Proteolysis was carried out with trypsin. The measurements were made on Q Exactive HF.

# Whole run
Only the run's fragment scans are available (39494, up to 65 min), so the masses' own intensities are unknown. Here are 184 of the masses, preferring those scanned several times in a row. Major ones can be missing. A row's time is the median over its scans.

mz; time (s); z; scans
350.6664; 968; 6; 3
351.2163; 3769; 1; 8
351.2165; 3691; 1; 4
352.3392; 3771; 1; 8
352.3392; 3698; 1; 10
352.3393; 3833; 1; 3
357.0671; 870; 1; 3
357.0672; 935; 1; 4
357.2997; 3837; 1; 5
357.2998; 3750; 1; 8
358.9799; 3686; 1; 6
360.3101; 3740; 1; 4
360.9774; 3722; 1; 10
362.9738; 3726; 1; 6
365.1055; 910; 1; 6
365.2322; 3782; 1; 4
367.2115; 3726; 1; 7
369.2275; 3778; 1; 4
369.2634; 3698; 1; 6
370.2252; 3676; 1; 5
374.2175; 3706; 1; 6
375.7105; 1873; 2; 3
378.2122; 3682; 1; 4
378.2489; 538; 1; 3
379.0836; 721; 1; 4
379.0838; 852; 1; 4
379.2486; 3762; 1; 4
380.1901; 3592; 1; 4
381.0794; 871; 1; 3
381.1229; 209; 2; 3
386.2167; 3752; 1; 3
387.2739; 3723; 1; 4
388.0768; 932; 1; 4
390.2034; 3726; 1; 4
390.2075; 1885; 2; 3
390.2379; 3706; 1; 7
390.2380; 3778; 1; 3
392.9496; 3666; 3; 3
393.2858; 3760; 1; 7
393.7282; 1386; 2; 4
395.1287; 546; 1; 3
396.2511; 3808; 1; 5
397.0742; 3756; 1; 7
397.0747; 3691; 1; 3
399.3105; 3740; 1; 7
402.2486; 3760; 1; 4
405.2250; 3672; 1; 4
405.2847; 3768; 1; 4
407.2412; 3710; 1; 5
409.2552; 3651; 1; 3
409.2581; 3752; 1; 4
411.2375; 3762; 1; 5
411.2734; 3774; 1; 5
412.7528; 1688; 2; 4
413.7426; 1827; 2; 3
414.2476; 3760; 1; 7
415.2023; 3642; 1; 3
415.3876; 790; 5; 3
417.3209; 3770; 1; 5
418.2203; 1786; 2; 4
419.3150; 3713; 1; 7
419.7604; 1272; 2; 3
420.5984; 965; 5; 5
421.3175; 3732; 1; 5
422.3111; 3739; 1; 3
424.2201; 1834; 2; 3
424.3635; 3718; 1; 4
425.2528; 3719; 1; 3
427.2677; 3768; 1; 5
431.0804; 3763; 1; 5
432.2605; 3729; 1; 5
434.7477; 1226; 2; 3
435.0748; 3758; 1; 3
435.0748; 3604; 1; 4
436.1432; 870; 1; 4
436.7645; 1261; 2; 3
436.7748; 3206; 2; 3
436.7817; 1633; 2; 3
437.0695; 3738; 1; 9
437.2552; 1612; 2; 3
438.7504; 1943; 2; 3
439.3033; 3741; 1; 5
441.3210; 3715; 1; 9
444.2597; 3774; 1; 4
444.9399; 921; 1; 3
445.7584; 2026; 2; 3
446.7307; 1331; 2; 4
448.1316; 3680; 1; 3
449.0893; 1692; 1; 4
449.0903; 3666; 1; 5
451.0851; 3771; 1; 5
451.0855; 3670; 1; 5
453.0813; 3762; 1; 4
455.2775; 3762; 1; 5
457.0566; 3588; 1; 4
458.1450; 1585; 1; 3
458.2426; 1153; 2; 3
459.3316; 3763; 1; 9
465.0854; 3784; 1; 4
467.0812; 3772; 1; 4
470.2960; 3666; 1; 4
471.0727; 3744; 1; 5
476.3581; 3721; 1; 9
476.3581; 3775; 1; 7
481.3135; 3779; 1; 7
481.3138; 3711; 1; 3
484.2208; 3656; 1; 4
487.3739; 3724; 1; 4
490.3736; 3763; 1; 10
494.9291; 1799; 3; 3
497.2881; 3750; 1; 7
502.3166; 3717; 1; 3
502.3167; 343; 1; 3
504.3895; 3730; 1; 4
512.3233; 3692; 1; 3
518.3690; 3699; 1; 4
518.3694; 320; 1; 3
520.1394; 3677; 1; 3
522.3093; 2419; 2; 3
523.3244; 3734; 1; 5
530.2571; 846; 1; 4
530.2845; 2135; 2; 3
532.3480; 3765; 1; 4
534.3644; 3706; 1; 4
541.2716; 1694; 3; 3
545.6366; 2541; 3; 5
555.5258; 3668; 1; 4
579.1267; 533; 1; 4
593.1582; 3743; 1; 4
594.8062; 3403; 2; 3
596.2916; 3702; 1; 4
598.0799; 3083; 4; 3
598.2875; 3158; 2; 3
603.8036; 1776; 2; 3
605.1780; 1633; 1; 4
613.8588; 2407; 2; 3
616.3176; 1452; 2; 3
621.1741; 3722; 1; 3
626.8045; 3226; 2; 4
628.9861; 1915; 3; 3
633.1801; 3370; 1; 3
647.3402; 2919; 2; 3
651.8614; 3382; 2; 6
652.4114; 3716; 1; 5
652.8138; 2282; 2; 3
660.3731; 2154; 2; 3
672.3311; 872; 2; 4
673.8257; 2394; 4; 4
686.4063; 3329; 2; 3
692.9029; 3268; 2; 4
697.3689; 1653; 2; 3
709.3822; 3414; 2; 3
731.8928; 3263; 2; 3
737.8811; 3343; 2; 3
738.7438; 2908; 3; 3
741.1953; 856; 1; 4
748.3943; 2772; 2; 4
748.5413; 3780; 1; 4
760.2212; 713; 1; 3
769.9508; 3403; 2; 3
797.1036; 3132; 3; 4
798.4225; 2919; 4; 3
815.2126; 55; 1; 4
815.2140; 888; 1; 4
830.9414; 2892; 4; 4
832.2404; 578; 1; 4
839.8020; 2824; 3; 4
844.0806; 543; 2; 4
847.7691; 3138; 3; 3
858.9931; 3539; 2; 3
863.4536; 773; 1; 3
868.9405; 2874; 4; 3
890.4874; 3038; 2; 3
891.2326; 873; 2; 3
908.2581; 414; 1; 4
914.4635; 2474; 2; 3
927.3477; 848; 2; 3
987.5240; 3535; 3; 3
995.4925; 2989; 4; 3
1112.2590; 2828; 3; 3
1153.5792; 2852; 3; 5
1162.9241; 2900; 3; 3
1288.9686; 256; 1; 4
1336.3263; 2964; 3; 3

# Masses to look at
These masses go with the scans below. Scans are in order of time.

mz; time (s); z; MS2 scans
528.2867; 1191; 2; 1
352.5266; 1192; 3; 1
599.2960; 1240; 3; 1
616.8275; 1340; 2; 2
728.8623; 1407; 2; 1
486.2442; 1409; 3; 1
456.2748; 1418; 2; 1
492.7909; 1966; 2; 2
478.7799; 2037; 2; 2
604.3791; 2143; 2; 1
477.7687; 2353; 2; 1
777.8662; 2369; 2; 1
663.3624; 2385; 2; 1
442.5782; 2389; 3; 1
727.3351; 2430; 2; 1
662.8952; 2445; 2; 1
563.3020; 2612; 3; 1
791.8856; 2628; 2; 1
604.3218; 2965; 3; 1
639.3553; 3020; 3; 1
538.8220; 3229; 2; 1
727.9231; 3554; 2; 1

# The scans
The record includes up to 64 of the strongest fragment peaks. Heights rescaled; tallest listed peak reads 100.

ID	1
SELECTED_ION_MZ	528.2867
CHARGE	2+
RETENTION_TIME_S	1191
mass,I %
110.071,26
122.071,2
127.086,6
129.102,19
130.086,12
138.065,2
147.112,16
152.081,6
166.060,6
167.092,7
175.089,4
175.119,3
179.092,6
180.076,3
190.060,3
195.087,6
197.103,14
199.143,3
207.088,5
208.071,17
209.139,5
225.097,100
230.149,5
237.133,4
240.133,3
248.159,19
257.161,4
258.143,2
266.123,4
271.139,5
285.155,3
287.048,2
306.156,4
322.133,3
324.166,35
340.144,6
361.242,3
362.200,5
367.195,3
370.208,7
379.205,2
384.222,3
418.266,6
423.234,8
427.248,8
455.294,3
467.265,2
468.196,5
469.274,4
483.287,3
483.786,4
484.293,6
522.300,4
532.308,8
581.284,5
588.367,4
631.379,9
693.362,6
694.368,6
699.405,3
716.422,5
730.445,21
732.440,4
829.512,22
Putative peptide: AMHQILSQK (high, 99%)
Ion assignments: 110.071 is imm(H), 129.102 is y1-H2O, 147.112 is y1, 130.086 is y1-NH3, 427.248 is y7²⁺, 340.144 is b3, 694.368 is b6, 468.196 is b4, 716.422 is y6, 362.200 is y3, 581.284 is b5, 588.367 is y5, 175.089 is a2, 257.161 is y2-H2O, 322.133 is b3-H2O, 699.405 is y6-NH3, 258.143 is y2-NH3, 379.205 is int(HQI)
Probable second peptide in the scan: SHVVVNGITK [z=2] - 225.097 is b2, 248.159 is y2, 324.166 is b3, 361.242 is y3, 418.266 is y4, 423.234 is b4, 522.300 is b5, 532.308 is y5, 693.362 is b7, 730.445 is y7, 829.512 is y8

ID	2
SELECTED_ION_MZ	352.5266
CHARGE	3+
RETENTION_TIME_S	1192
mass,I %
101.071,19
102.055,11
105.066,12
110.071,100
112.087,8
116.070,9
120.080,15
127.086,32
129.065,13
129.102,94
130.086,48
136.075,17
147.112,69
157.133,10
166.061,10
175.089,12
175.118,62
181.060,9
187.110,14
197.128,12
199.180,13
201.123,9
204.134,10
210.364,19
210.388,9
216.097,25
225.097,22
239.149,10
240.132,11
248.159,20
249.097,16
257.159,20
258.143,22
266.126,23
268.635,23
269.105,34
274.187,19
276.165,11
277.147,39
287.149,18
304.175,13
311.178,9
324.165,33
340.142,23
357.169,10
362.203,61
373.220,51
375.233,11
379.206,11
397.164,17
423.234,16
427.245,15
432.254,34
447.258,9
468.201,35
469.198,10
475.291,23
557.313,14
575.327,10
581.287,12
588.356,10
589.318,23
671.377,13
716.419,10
Same neutral mass as scan 1, at another charge and at about the same time. The peaks in common include scan 1's b3, b4, b5, y1, y3, y6 and y7²⁺.
Putative peptide: AMHQILSQK (high, 99%)
Ion assignments: 110.071 is imm(H), 129.102 is y1-H2O, 147.112 is y1, 362.203 is y3, 130.086 is y1-NH3, 468.201 is b4, 340.142 is b3, 475.291 is y4, 258.143 is y2-NH3, 257.159 is y2-H2O, 101.071 is imm(Q), 397.164 is int(MHQ), 427.245 is y7²⁺, 581.287 is b5, 175.089 is a2, 379.206 is int(HQI), 716.419 is y6

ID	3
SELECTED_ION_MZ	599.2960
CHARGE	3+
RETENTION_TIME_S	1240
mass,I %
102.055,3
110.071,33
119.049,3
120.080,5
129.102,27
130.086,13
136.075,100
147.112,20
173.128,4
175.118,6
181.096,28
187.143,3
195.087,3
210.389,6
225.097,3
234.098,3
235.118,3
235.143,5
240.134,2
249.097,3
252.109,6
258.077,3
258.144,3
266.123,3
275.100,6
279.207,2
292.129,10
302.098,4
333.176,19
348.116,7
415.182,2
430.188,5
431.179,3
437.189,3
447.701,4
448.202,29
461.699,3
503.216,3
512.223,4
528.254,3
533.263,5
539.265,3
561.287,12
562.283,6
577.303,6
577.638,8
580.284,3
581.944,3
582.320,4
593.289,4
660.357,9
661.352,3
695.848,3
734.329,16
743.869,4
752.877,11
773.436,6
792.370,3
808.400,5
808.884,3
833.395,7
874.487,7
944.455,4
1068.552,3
Putative peptide: YQGGHNAGHTLVIDGEK (high, 99%)
Ion assignments: 136.075 is imm(Y), 110.071 is imm(H), 448.202 is y4, 129.102 is y1-H2O, 147.112 is y1, 333.176 is y3, 130.086 is y1-NH3, 561.287 is y5, 752.877 is y15²⁺, 292.129 is b2, 660.357 is y6, 874.487 is y8, 252.109 is int(HN), 275.100 is b2-NH3, 773.436 is y7, 430.188 is y4-H2O, 808.400 is y16-NH3²⁺, 743.869 is y15-H2O²⁺, 593.289 is precursor-H2O³⁺, 302.098 is int(DGE), 512.223 is b10²⁺, 503.216 is b10-H2O²⁺, 461.699 is b9²⁺, 266.123 is int(AGH), 695.848 is y13²⁺, 1068.552 is y10, 258.144 is y2-H2O, 102.055 is imm(E), 431.179 is y4-NH3, 195.087 is int(GH), 415.182 is int(IDGE)

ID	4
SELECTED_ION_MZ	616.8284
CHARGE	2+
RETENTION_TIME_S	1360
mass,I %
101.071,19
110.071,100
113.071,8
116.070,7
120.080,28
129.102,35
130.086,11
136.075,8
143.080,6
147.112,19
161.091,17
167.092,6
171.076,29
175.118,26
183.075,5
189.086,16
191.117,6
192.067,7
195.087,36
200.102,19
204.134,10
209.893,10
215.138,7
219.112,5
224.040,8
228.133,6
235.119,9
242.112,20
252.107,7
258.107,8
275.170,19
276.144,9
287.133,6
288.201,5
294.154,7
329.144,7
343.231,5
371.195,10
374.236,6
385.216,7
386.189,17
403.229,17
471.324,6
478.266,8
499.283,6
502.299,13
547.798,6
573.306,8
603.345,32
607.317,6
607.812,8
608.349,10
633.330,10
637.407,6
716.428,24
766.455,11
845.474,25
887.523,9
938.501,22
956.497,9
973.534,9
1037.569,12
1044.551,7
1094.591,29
Putative peptide: TSAQEITVQAGK (high, 99%)
Ion assignments: 129.102 is y1-H2O, 603.345 is y6, 171.076 is b2-H2O, 845.474 is y8, 716.428 is y7, 242.112 is b3-H2O, 275.170 is y3, 101.071 is imm(Q), 147.112 is y1, 403.229 is y4, 161.091 is a2, 189.086 is b2, 502.299 is y5, 130.086 is y1-NH3, 204.134 is y2, 956.497 is y9-NH3, 973.534 is y9, 478.266 is y9-H2O²⁺, 607.812 is precursor-H2O²⁺, 329.144 is int(AQE), 385.216 is y4-H2O, 1044.551 is y10, 287.133 is int(SAQ)
Probable second peptide in the scan: HGVGDEHIVLR [z=2] - 175.118 is y1, 195.087 is b2, 288.201 is y2, 294.154 is b3, 766.455 is y6, 938.501 is y8, 1037.569 is y9, 1094.591 is y10

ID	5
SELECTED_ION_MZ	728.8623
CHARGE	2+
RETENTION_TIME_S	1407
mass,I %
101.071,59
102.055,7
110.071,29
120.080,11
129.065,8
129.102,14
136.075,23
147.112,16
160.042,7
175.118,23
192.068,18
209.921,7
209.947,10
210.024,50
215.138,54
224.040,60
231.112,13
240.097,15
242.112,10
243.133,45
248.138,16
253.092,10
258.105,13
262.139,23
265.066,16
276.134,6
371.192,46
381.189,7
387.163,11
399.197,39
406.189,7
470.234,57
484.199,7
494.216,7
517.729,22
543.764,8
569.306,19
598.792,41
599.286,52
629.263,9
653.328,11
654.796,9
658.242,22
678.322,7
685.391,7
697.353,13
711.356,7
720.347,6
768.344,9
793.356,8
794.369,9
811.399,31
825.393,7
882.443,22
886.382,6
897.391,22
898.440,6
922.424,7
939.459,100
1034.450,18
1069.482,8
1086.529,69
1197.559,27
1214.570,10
Putative peptide: LEQFGANQVAHDK (high, 99%)
Ion assignments: 939.459 is y9, 1086.529 is y10, 101.071 is imm(Q), 470.234 is y4, 215.138 is a2, 599.286 is y11-NH3²⁺, 371.192 is b3, 243.133 is b2, 598.792 is y11-H2O²⁺, 399.197 is y3, 811.399 is y7, 110.071 is imm(H), 1197.559 is y11-NH3, 262.139 is y2, 882.443 is y8, 569.306 is y5, 147.112 is y1, 248.138 is int(QF-CO), 240.097 is int(EQ-H2O), 129.102 is y1-H2O, 258.105 is int(EQ), 697.353 is y6, 120.080 is imm(F), 1214.570 is y11, 253.092 is int(HD), 794.369 is y7-NH3, 543.764 is y10²⁺, 129.065 is int(GA), 102.055 is imm(E), 922.424 is y9-NH3, 381.189 is y3-H2O, 720.347 is precursor-NH3²⁺, 276.134 is int(QF)

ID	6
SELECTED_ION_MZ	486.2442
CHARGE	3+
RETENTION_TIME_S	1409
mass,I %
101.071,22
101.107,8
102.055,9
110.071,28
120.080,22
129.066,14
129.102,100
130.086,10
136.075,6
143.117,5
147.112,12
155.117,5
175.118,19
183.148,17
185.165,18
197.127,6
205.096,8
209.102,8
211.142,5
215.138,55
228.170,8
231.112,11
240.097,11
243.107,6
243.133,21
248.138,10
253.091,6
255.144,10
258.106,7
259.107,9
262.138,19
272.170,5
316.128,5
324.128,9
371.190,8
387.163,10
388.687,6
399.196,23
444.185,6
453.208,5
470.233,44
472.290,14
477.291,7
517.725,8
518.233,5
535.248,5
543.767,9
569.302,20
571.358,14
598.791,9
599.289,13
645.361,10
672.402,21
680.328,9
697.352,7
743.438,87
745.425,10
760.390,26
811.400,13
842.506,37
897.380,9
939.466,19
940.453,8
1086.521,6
The same neutral mass as scan 5, in a different charge state and at about the same time. The peaks in common include scan 5's y3, y4, y5, y6, y7, y9, y10 and y10²⁺.
Putative peptide: LEQFGANQVAHDK (high, 99%)
Ion assignments: 129.102 is y1-H2O, 215.138 is a2, 470.233 is y4, 110.071 is imm(H), 399.196 is y3, 101.071 is imm(Q), 120.080 is imm(F), 243.133 is b2, 569.302 is y5, 262.138 is y2, 939.466 is y9, 811.400 is y7, 599.289 is y11-H2O²⁺ isotope, 147.112 is y1, 130.086 is y1-NH3, 598.791 is y11-H2O²⁺, 543.767 is y10²⁺, 680.328 is y6-NH3, 324.128 is int(AHD), 102.055 is imm(E), 101.107 is imm(K), 371.190 is b3, 697.352 is y6, 1086.521 is y10, 243.107 is int(GAN), 453.208 is y4-NH3, 535.248 is y10-NH3²⁺

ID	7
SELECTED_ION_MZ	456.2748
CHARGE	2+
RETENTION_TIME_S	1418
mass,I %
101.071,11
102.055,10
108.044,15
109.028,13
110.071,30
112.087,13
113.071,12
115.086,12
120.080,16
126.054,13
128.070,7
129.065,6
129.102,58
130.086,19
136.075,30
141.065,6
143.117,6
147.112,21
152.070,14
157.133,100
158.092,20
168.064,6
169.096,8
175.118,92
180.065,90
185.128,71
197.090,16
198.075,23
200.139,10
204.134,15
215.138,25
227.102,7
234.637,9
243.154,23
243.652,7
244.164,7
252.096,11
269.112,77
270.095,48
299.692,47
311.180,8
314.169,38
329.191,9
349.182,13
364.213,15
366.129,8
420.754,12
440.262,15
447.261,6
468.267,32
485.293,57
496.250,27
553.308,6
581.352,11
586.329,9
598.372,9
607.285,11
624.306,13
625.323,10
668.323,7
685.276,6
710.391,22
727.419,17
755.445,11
Putative peptide: AIELPGRR (high, 98%)
Ion assignments: 157.133 is a2, 175.118 is y1, 185.128 is b2, 485.293 is y4, 299.692 is y5²⁺, 314.169 is b3, 468.267 is y4-NH3, 710.391 is y6-NH3, 158.092 is y1-NH3, 727.419 is y6, 364.213 is y6²⁺, 112.087 is imm(R-NH3), 420.754 is y7²⁺, 581.352 is y5-NH3, 102.055 is imm(E), 598.372 is y5, 234.637 is y4-NH3²⁺, 311.180 is int(PGR)

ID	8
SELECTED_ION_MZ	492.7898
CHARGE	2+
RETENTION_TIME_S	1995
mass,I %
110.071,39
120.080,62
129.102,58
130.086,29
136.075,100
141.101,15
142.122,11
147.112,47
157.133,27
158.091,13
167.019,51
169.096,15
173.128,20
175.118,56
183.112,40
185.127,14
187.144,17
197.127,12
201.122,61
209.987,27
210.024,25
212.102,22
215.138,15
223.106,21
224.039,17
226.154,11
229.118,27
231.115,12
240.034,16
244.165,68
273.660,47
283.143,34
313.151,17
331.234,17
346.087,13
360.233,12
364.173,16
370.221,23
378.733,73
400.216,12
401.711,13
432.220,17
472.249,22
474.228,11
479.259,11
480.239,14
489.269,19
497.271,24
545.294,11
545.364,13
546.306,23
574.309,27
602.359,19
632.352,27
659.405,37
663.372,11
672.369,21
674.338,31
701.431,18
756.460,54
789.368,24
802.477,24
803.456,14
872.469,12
Putative peptide: LDPNTLAIK (high, 99%)
Ion assignments: 378.733 is y7²⁺, 201.122 is a2, 129.102 is y1-H2O, 756.460 is y7, 147.112 is y1, 659.405 is y6, 130.086 is y1-NH3, 229.118 is b2, 497.271 is int(PNTLA), 370.221 is y7-NH3²⁺, 313.151 is int(PNT), 331.234 is y3, 545.364 is y5, 400.216 is int(NTLA)

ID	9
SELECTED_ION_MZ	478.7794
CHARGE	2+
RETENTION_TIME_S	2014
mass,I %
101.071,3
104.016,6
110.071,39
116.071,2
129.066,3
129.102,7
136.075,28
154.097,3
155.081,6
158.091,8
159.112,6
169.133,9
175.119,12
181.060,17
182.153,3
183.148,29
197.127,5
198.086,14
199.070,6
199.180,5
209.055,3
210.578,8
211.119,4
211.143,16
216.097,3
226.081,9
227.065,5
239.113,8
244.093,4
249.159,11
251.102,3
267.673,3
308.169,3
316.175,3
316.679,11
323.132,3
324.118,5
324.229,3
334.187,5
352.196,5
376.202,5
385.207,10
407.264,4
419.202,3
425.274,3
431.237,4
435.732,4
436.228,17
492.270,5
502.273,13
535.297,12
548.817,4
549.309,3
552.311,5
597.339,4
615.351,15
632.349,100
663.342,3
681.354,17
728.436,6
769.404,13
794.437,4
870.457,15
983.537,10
Putative peptide: LDLLAQQR (fairly high, 90%)
Ion assignments: 615.351 is y5, 502.273 is y4, 175.119 is y1, 158.091 is y1-NH3, 728.436 is y6, 431.237 is y3, 101.071 is imm(Q)
Probable second peptide in the scan: QDPILTHPVFNR [z=3] - 244.093 is b2, 436.228 is y3, 535.297 is y4, 632.349 is y5, 870.457 is y7, 983.537 is y8

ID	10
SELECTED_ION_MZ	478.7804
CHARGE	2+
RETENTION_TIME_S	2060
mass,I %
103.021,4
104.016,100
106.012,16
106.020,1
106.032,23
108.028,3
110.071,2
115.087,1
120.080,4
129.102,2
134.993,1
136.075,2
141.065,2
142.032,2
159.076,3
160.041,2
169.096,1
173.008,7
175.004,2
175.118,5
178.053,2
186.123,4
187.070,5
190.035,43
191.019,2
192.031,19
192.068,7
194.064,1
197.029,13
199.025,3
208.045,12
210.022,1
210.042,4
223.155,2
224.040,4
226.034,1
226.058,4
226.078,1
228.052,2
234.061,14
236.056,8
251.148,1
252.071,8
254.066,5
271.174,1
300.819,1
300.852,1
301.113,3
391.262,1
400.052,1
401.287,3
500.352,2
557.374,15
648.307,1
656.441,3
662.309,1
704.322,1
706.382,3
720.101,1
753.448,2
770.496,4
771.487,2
Putative peptide: unidentified

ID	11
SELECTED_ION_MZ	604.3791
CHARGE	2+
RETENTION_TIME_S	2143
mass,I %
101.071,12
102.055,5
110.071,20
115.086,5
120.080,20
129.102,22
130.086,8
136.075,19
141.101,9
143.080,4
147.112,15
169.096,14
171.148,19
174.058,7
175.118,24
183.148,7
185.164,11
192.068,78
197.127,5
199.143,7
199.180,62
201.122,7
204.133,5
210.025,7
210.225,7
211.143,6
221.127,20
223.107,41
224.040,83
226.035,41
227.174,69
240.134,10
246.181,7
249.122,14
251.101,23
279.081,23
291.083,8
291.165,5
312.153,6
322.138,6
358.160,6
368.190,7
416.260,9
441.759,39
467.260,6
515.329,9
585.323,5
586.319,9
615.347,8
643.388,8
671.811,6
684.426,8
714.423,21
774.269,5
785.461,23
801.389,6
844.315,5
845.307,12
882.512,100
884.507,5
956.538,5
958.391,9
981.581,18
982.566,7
Putative peptide: IIVPAAQVAAVR (high, 99%)
Ion assignments: 882.512 is y9, 227.174 is b2, 199.180 is a2, 441.759 is y9²⁺, 175.118 is y1, 785.461 is y8, 714.423 is y7, 981.581 is y10, 101.071 is imm(Q), 240.134 is int(PAA), 515.329 is y5, 416.260 is y4, 643.388 is y6, 368.190 is int(PAAQ), 467.260 is int(PAAQV)

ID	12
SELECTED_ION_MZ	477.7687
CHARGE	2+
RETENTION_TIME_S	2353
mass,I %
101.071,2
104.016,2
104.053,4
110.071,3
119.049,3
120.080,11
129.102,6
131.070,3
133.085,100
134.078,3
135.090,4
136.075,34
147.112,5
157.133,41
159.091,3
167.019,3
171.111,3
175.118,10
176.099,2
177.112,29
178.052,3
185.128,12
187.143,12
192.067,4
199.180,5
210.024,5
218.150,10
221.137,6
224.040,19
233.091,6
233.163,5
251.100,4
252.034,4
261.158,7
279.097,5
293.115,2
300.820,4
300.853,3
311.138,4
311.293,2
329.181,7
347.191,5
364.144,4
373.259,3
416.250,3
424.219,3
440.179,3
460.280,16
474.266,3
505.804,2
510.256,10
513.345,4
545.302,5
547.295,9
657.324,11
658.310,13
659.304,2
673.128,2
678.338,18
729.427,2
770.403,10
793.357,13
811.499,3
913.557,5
Putative peptide: AILFYEAK (high, 99%)
Ion assignments: 157.133 is a2, 136.075 is imm(Y), 185.128 is b2, 657.324 is y5, 120.080 is imm(F), 510.256 is y4, 770.403 is y6, 218.150 is y2, 329.181 is y3-H2O, 129.102 is y1-H2O, 147.112 is y1, 347.191 is y3, 440.179 is int(FYE), 424.219 is int(LFY)

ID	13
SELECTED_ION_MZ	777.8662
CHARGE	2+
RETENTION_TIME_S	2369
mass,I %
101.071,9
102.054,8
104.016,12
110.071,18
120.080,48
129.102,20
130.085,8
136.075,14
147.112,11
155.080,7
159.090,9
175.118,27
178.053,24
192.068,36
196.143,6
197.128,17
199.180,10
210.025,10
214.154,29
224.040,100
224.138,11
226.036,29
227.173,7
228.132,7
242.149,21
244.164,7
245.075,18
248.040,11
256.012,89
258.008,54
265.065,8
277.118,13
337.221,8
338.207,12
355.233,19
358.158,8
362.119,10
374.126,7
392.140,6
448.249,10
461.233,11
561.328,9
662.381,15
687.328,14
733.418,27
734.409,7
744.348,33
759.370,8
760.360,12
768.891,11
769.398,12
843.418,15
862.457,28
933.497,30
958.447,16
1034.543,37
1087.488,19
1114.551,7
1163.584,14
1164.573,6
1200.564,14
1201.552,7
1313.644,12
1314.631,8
Putative peptide: EDFETAEATLATTR (high, 99%)
Ion assignments: 120.080 is imm(F), 1034.543 is y10, 933.497 is y9, 862.457 is y8, 175.118 is y1, 733.418 is y7, 245.075 is b2, 662.381 is y6, 1163.584 is y11, 448.249 is y4, 561.328 is y5, 102.054 is a1, 392.140 is b3
Probable second peptide in the scan: QLLLEDVGPEGQEK [z=2] - 147.112 is y1, 242.149 is b2, 355.233 is b3, 461.233 is y4, 687.328 is y6, 744.348 is y7, 843.418 is y8, 958.447 is y9, 1087.488 is y10, 1200.564 is y11, 1313.644 is y12

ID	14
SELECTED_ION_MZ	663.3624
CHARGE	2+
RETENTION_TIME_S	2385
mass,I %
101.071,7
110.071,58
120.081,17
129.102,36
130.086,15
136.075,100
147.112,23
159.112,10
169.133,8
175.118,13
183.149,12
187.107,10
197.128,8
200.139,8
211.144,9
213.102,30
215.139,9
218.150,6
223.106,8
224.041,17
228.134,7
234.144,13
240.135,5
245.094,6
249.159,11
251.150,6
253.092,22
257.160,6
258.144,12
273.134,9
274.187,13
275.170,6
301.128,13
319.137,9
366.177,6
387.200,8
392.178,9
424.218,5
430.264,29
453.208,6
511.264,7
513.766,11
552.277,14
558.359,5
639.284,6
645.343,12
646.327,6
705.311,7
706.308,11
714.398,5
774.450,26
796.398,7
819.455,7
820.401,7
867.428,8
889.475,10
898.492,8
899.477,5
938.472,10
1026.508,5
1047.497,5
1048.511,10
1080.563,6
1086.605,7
Putative peptide: VSIHDPFAALQK (high, 99%)
Ion assignments: 110.071 is imm(H), 129.102 is y1-H2O, 774.450 is y7, 147.112 is y1, 120.081 is imm(F), 130.086 is y1-NH3, 552.277 is b5, 258.144 is y2-NH3, 513.766 is y9²⁺, 187.107 is b2, 938.472 is b9, 159.112 is a2, 889.475 is y8, 387.200 is int(PFAA), 867.428 is b8, 796.398 is b7, 101.071 is imm(Q), 453.208 is int(SIHD), 275.170 is y2, 257.160 is y2-H2O, 366.177 is int(IHD)

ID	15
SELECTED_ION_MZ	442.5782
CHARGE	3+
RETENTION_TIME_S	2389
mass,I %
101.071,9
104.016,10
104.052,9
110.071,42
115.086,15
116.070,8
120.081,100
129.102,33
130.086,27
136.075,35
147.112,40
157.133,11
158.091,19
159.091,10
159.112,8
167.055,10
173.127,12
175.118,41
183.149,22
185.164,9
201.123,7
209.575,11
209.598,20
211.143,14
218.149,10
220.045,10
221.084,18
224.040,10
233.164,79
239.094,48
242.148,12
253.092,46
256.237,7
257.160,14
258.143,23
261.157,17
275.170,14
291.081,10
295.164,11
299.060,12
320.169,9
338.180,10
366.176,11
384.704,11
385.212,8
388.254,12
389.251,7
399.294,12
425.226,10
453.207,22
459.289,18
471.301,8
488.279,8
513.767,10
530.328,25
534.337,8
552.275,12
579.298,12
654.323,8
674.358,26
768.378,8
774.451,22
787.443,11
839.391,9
Same neutral mass as scan 14, at another charge and at about the same time. Recurring here: that scan's b5, y1, y2, y7 and y9²⁺.
Putative peptide: VSIHDPFAALQK (high, 99%)
Ion assignments: 120.081 is imm(F), 110.071 is imm(H), 147.112 is y1, 129.102 is y1-H2O, 130.086 is y1-NH3, 530.328 is y5, 258.143 is y2-NH3, 774.451 is y7, 453.207 is int(SIHD), 459.289 is y4, 257.160 is y2-H2O, 275.170 is y2, 552.275 is b5, 388.254 is y3, 366.176 is int(IHD), 513.767 is y9²⁺, 338.180 is int(SIH), 320.169 is int(SIH-H2O), 101.071 is imm(Q), 159.112 is a2

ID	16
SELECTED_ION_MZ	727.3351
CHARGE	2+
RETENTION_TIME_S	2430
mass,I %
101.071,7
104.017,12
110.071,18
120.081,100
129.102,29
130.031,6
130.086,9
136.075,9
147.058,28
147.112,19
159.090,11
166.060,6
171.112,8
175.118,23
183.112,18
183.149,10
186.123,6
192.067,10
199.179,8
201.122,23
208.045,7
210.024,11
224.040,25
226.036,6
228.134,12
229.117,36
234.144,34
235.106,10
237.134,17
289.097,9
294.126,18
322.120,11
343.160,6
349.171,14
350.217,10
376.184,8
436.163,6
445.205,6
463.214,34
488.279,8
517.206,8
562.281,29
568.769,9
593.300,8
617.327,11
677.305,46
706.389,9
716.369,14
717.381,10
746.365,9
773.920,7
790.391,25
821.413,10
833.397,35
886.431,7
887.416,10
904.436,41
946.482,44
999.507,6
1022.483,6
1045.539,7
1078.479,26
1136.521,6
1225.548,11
Putative peptide: LDFC[+71.0371]NLDVNDSK (fairly high, 90%)
Ion assignments: 120.081 is imm(F), 677.305 is y6, 904.436 is y8, 229.117 is b2, 234.144 is y2, 463.214 is y4, 129.102 is y1-H2O, 562.281 is y5, 1078.479 is y9, 790.391 is y7, 201.122 is a2, 147.112 is y1, 294.126 is int(FC[+71.0371]-CO), 349.171 is y3, 228.134 is int(NL), 322.120 is int(FC[+71.0371]), 1225.548 is y10, 887.416 is y8-NH3, 130.086 is y1-NH3, 289.097 is int(C[+71.0371]N), 376.184 is b3, 517.206 is int(C[+71.0371]NLD), 886.431 is y8-H2O, 436.163 is int(FC[+71.0371]N), 343.160 is int(NLD), 445.205 is y4-H2O
Probable second peptide in the scan: VHLADGLDSNNVLSEEAIER [z=3] - 175.118 is y1, 237.134 is b2, 350.217 is b3, 488.279 is y4, 593.300 is b6, 617.327 is y5, 706.389 is b7, 746.365 is y6, 821.413 is b8, 833.397 is y7, 946.482 is y8, 1022.483 is b10

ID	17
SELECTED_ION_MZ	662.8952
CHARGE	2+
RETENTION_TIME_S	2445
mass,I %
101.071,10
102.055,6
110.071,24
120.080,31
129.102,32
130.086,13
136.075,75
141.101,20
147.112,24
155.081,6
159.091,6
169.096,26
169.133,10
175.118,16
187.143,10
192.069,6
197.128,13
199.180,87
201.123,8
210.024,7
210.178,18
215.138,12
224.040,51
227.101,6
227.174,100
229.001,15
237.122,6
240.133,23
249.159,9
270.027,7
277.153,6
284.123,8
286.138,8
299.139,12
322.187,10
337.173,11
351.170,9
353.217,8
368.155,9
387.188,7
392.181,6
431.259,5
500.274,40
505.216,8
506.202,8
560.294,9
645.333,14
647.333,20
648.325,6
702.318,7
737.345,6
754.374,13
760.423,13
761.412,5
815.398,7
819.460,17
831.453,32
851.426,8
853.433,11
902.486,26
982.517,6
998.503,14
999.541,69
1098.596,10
Putative peptide: LIVPAALSENAVK (high, 99%)
Ion assignments: 227.174 is b2, 199.180 is a2, 999.541 is y10, 500.274 is y10²⁺, 831.453 is y8, 129.102 is y1-H2O, 902.486 is y9, 169.096 is int(PA), 147.112 is y1, 240.133 is int(PAA), 141.101 is int(PA-CO), 647.333 is y6, 760.423 is y7, 197.128 is int(VP), 130.086 is y1-NH3, 169.133 is int(VP-CO), 560.294 is y5, 201.123 is int(LS), 353.217 is int(PAAL), 982.517 is y10-NH3, 102.055 is imm(E), 431.259 is y4

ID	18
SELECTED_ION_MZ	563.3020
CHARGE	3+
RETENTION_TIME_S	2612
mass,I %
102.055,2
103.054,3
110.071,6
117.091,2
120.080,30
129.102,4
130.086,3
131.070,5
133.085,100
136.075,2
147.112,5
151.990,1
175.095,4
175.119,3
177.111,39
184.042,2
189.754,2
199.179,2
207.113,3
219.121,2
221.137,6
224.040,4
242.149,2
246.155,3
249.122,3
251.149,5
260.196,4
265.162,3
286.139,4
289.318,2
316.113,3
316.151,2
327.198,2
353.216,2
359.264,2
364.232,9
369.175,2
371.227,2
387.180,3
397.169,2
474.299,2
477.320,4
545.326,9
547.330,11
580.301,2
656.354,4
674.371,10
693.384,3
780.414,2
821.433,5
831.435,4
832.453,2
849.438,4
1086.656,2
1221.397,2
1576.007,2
Putative peptide: IIHLTDSSFEADVLK (high, 99%)
Ion assignments: 120.080 is imm(F), 674.371 is y6, 364.232 is b3, 545.326 is y5, 110.071 is imm(H), 147.112 is y1, 821.433 is y7, 129.102 is y1-H2O, 260.196 is y2, 849.438 is b8-H2O, 286.139 is int(ADV), 656.354 is y6-H2O, 477.320 is b4, 130.086 is y1-NH3, 316.113 is int(EAD), 693.384 is b6, 359.264 is y3, 199.179 is a2, 474.299 is y4, 780.414 is b7, 102.055 is imm(E)

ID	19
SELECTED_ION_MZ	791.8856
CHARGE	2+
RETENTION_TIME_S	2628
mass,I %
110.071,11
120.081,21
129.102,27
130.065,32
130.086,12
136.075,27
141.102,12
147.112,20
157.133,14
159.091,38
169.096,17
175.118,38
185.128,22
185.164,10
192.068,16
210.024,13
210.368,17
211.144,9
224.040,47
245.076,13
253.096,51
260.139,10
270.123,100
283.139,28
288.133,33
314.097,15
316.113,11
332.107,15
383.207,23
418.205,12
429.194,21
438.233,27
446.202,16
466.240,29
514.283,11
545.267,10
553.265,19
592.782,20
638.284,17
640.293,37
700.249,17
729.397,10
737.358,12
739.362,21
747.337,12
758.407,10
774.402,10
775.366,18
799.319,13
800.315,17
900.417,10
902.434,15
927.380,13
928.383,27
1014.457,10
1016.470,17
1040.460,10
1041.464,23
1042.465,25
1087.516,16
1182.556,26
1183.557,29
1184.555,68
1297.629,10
Putative peptide: WTLPANYVGN[Deamidated]GAYR (high, 98%)
Ion assignments: 270.123 is b2-H2O, 159.091 is imm(W), 175.118 is y1, 288.133 is b2, 1183.557 is y11 isotope, 466.240 is y4, 283.139 is int(PAN), 136.075 is imm(Y), 1182.556 is y11, 383.207 is b3-H2O, 638.284 is y6, 446.202 is int(PANY), 737.358 is y7, 260.139 is a2, 1014.457 is y9, 545.267 is int(PANYV), 900.417 is y8

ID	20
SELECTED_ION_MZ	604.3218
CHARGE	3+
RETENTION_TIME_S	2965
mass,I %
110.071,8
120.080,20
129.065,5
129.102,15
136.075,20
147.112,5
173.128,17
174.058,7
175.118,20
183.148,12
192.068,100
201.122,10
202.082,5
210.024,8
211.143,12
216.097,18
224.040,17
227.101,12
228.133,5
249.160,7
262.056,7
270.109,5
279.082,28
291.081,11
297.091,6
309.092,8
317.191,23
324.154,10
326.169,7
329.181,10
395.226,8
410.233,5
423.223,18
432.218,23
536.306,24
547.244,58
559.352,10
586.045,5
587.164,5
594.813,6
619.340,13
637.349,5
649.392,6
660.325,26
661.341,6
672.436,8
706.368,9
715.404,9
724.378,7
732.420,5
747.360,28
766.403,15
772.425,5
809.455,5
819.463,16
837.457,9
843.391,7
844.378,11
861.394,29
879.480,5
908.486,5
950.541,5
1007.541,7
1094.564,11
Putative peptide: IPPEVLTSLNSIDDAAR (high, 99%)
Ion assignments: 547.244 is y5, 861.394 is y8, 747.360 is y7, 660.325 is y6, 536.306 is b5, 317.191 is y3, 432.218 is y4, 175.118 is y1, 423.223 is int(PPEV), 819.463 is b8-H2O, 211.143 is b2, 183.148 is a2, 844.378 is y8-NH3, 324.154 is int(PPE), 837.457 is b8, 326.169 is int(PEV), 843.391 is y8-H2O, 649.392 is b6, 732.420 is b7-H2O, 950.541 is b9, 637.349 is int(PPEVLT)

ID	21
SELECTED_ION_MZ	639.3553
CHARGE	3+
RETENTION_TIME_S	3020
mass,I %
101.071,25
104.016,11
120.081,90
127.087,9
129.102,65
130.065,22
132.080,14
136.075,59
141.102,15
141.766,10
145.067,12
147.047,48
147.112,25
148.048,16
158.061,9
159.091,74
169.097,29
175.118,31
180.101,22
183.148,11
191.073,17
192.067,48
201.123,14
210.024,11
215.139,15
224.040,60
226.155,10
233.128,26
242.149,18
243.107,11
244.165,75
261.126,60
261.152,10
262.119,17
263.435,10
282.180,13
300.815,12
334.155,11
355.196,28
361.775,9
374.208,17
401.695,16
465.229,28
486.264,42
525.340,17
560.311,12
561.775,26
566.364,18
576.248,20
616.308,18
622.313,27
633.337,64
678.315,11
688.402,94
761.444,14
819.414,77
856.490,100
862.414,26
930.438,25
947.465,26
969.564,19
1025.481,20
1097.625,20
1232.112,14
Putative peptide: KPVSLYPALQWFNQPK (high, 99%)
Ion assignments: 856.490 is b8, 688.402 is b6, 120.081 is imm(F), 819.414 is y6, 244.165 is y2, 159.091 is imm(W), 129.102 is y1-H2O, 633.337 is y5, 136.075 is imm(Y), 486.264 is y4, 169.097 is int(PA), 355.196 is y3-NH3, 947.465 is y7, 930.438 is y7-NH3, 147.112 is y1, 101.071 is imm(Q), 1097.625 is b10, 969.564 is b9, 616.308 is y5-NH3, 242.149 is int(LQ), 262.119 is int(FN), 525.340 is b5, 374.208 is int(LYP), 401.695 is y6-NH3²⁺, 141.102 is int(PA-CO), 201.123 is int(SL), 282.180 is int(PAL), 243.107 is int(NQ), 334.155 is int(WF), 226.155 is b2

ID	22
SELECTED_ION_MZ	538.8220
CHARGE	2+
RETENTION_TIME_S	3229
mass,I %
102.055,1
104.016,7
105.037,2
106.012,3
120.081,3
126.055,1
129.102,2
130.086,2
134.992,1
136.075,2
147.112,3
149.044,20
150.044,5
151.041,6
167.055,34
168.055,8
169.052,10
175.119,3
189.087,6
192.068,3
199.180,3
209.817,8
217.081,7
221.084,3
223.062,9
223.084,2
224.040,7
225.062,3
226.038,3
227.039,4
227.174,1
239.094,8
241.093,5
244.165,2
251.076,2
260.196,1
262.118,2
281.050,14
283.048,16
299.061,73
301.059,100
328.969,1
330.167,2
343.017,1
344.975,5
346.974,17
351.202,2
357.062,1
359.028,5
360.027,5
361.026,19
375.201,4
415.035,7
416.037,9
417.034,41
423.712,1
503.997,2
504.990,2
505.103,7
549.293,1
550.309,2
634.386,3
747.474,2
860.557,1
Putative peptide: SELLFNILK (fairly high, 90%)
Ion assignments: 217.081 is b2, 189.087 is a2, 634.386 is y5, 120.081 is imm(F), 147.112 is y1, 244.165 is y4²⁺, 747.474 is y6, 130.086 is y1-NH3, 330.167 is b3, 129.102 is y1-H2O, 860.557 is y7, 260.196 is y2, 102.055 is imm(E)

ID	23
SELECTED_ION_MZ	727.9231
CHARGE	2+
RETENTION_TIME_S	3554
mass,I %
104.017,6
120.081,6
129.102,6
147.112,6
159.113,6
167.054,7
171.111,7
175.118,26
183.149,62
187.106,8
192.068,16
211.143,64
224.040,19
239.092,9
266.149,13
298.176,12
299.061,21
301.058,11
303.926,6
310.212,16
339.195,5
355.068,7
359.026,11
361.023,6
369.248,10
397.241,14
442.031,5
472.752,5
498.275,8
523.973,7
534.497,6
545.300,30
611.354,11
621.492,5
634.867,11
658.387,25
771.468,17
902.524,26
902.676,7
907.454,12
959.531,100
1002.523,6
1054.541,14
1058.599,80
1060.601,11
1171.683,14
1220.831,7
Putative peptide: VSPIVGMLIGVVDR (high, 99%)
Ion assignments: 959.531 is y9, 1058.599 is y10, 211.143 is int(PI), 183.149 is int(PI-CO), 545.300 is y5, 175.118 is y1, 658.387 is y6, 771.468 is y7, 310.212 is int(PIV), 1171.683 is y11, 397.241 is b4, 266.149 is b3-H2O, 298.176 is int(SPI), 611.354 is int(PIVGML), 634.867 is y12²⁺, 369.248 is a4, 498.275 is int(PIVGM), 187.106 is b2, 171.111 is int(IG), 159.113 is a2

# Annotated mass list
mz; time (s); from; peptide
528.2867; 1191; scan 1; AMHQILSQK
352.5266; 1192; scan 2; AMHQILSQK
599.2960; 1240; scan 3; YQGGHNAGHTLVIDGEK
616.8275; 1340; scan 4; TSAQEITVQAGK
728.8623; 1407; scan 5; LEQFGANQVAHDK
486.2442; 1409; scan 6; LEQFGANQVAHDK
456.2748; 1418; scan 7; AIELPGRR
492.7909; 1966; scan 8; LDPNTLAIK
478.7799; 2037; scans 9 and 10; LDLLAQQR
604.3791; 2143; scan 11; IIVPAAQVAAVR
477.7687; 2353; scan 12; AILFYEAK
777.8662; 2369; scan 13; EDFETAEATLATTR
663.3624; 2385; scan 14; VSIHDPFAALQK
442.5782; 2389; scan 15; VSIHDPFAALQK
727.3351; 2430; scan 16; LDFC[+71.0371]NLDVNDSK
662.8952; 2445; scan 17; LIVPAALSENAVK
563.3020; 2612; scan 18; IIHLTDSSFEADVLK
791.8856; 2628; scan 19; WTLPANYVGN[Deamidated]GAYR
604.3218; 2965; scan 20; IPPEVLTSLNSIDDAAR
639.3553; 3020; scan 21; KPVSLYPALQWFNQPK
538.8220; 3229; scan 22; SELLFNILK
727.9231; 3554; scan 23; VSPIVGMLIGVVDR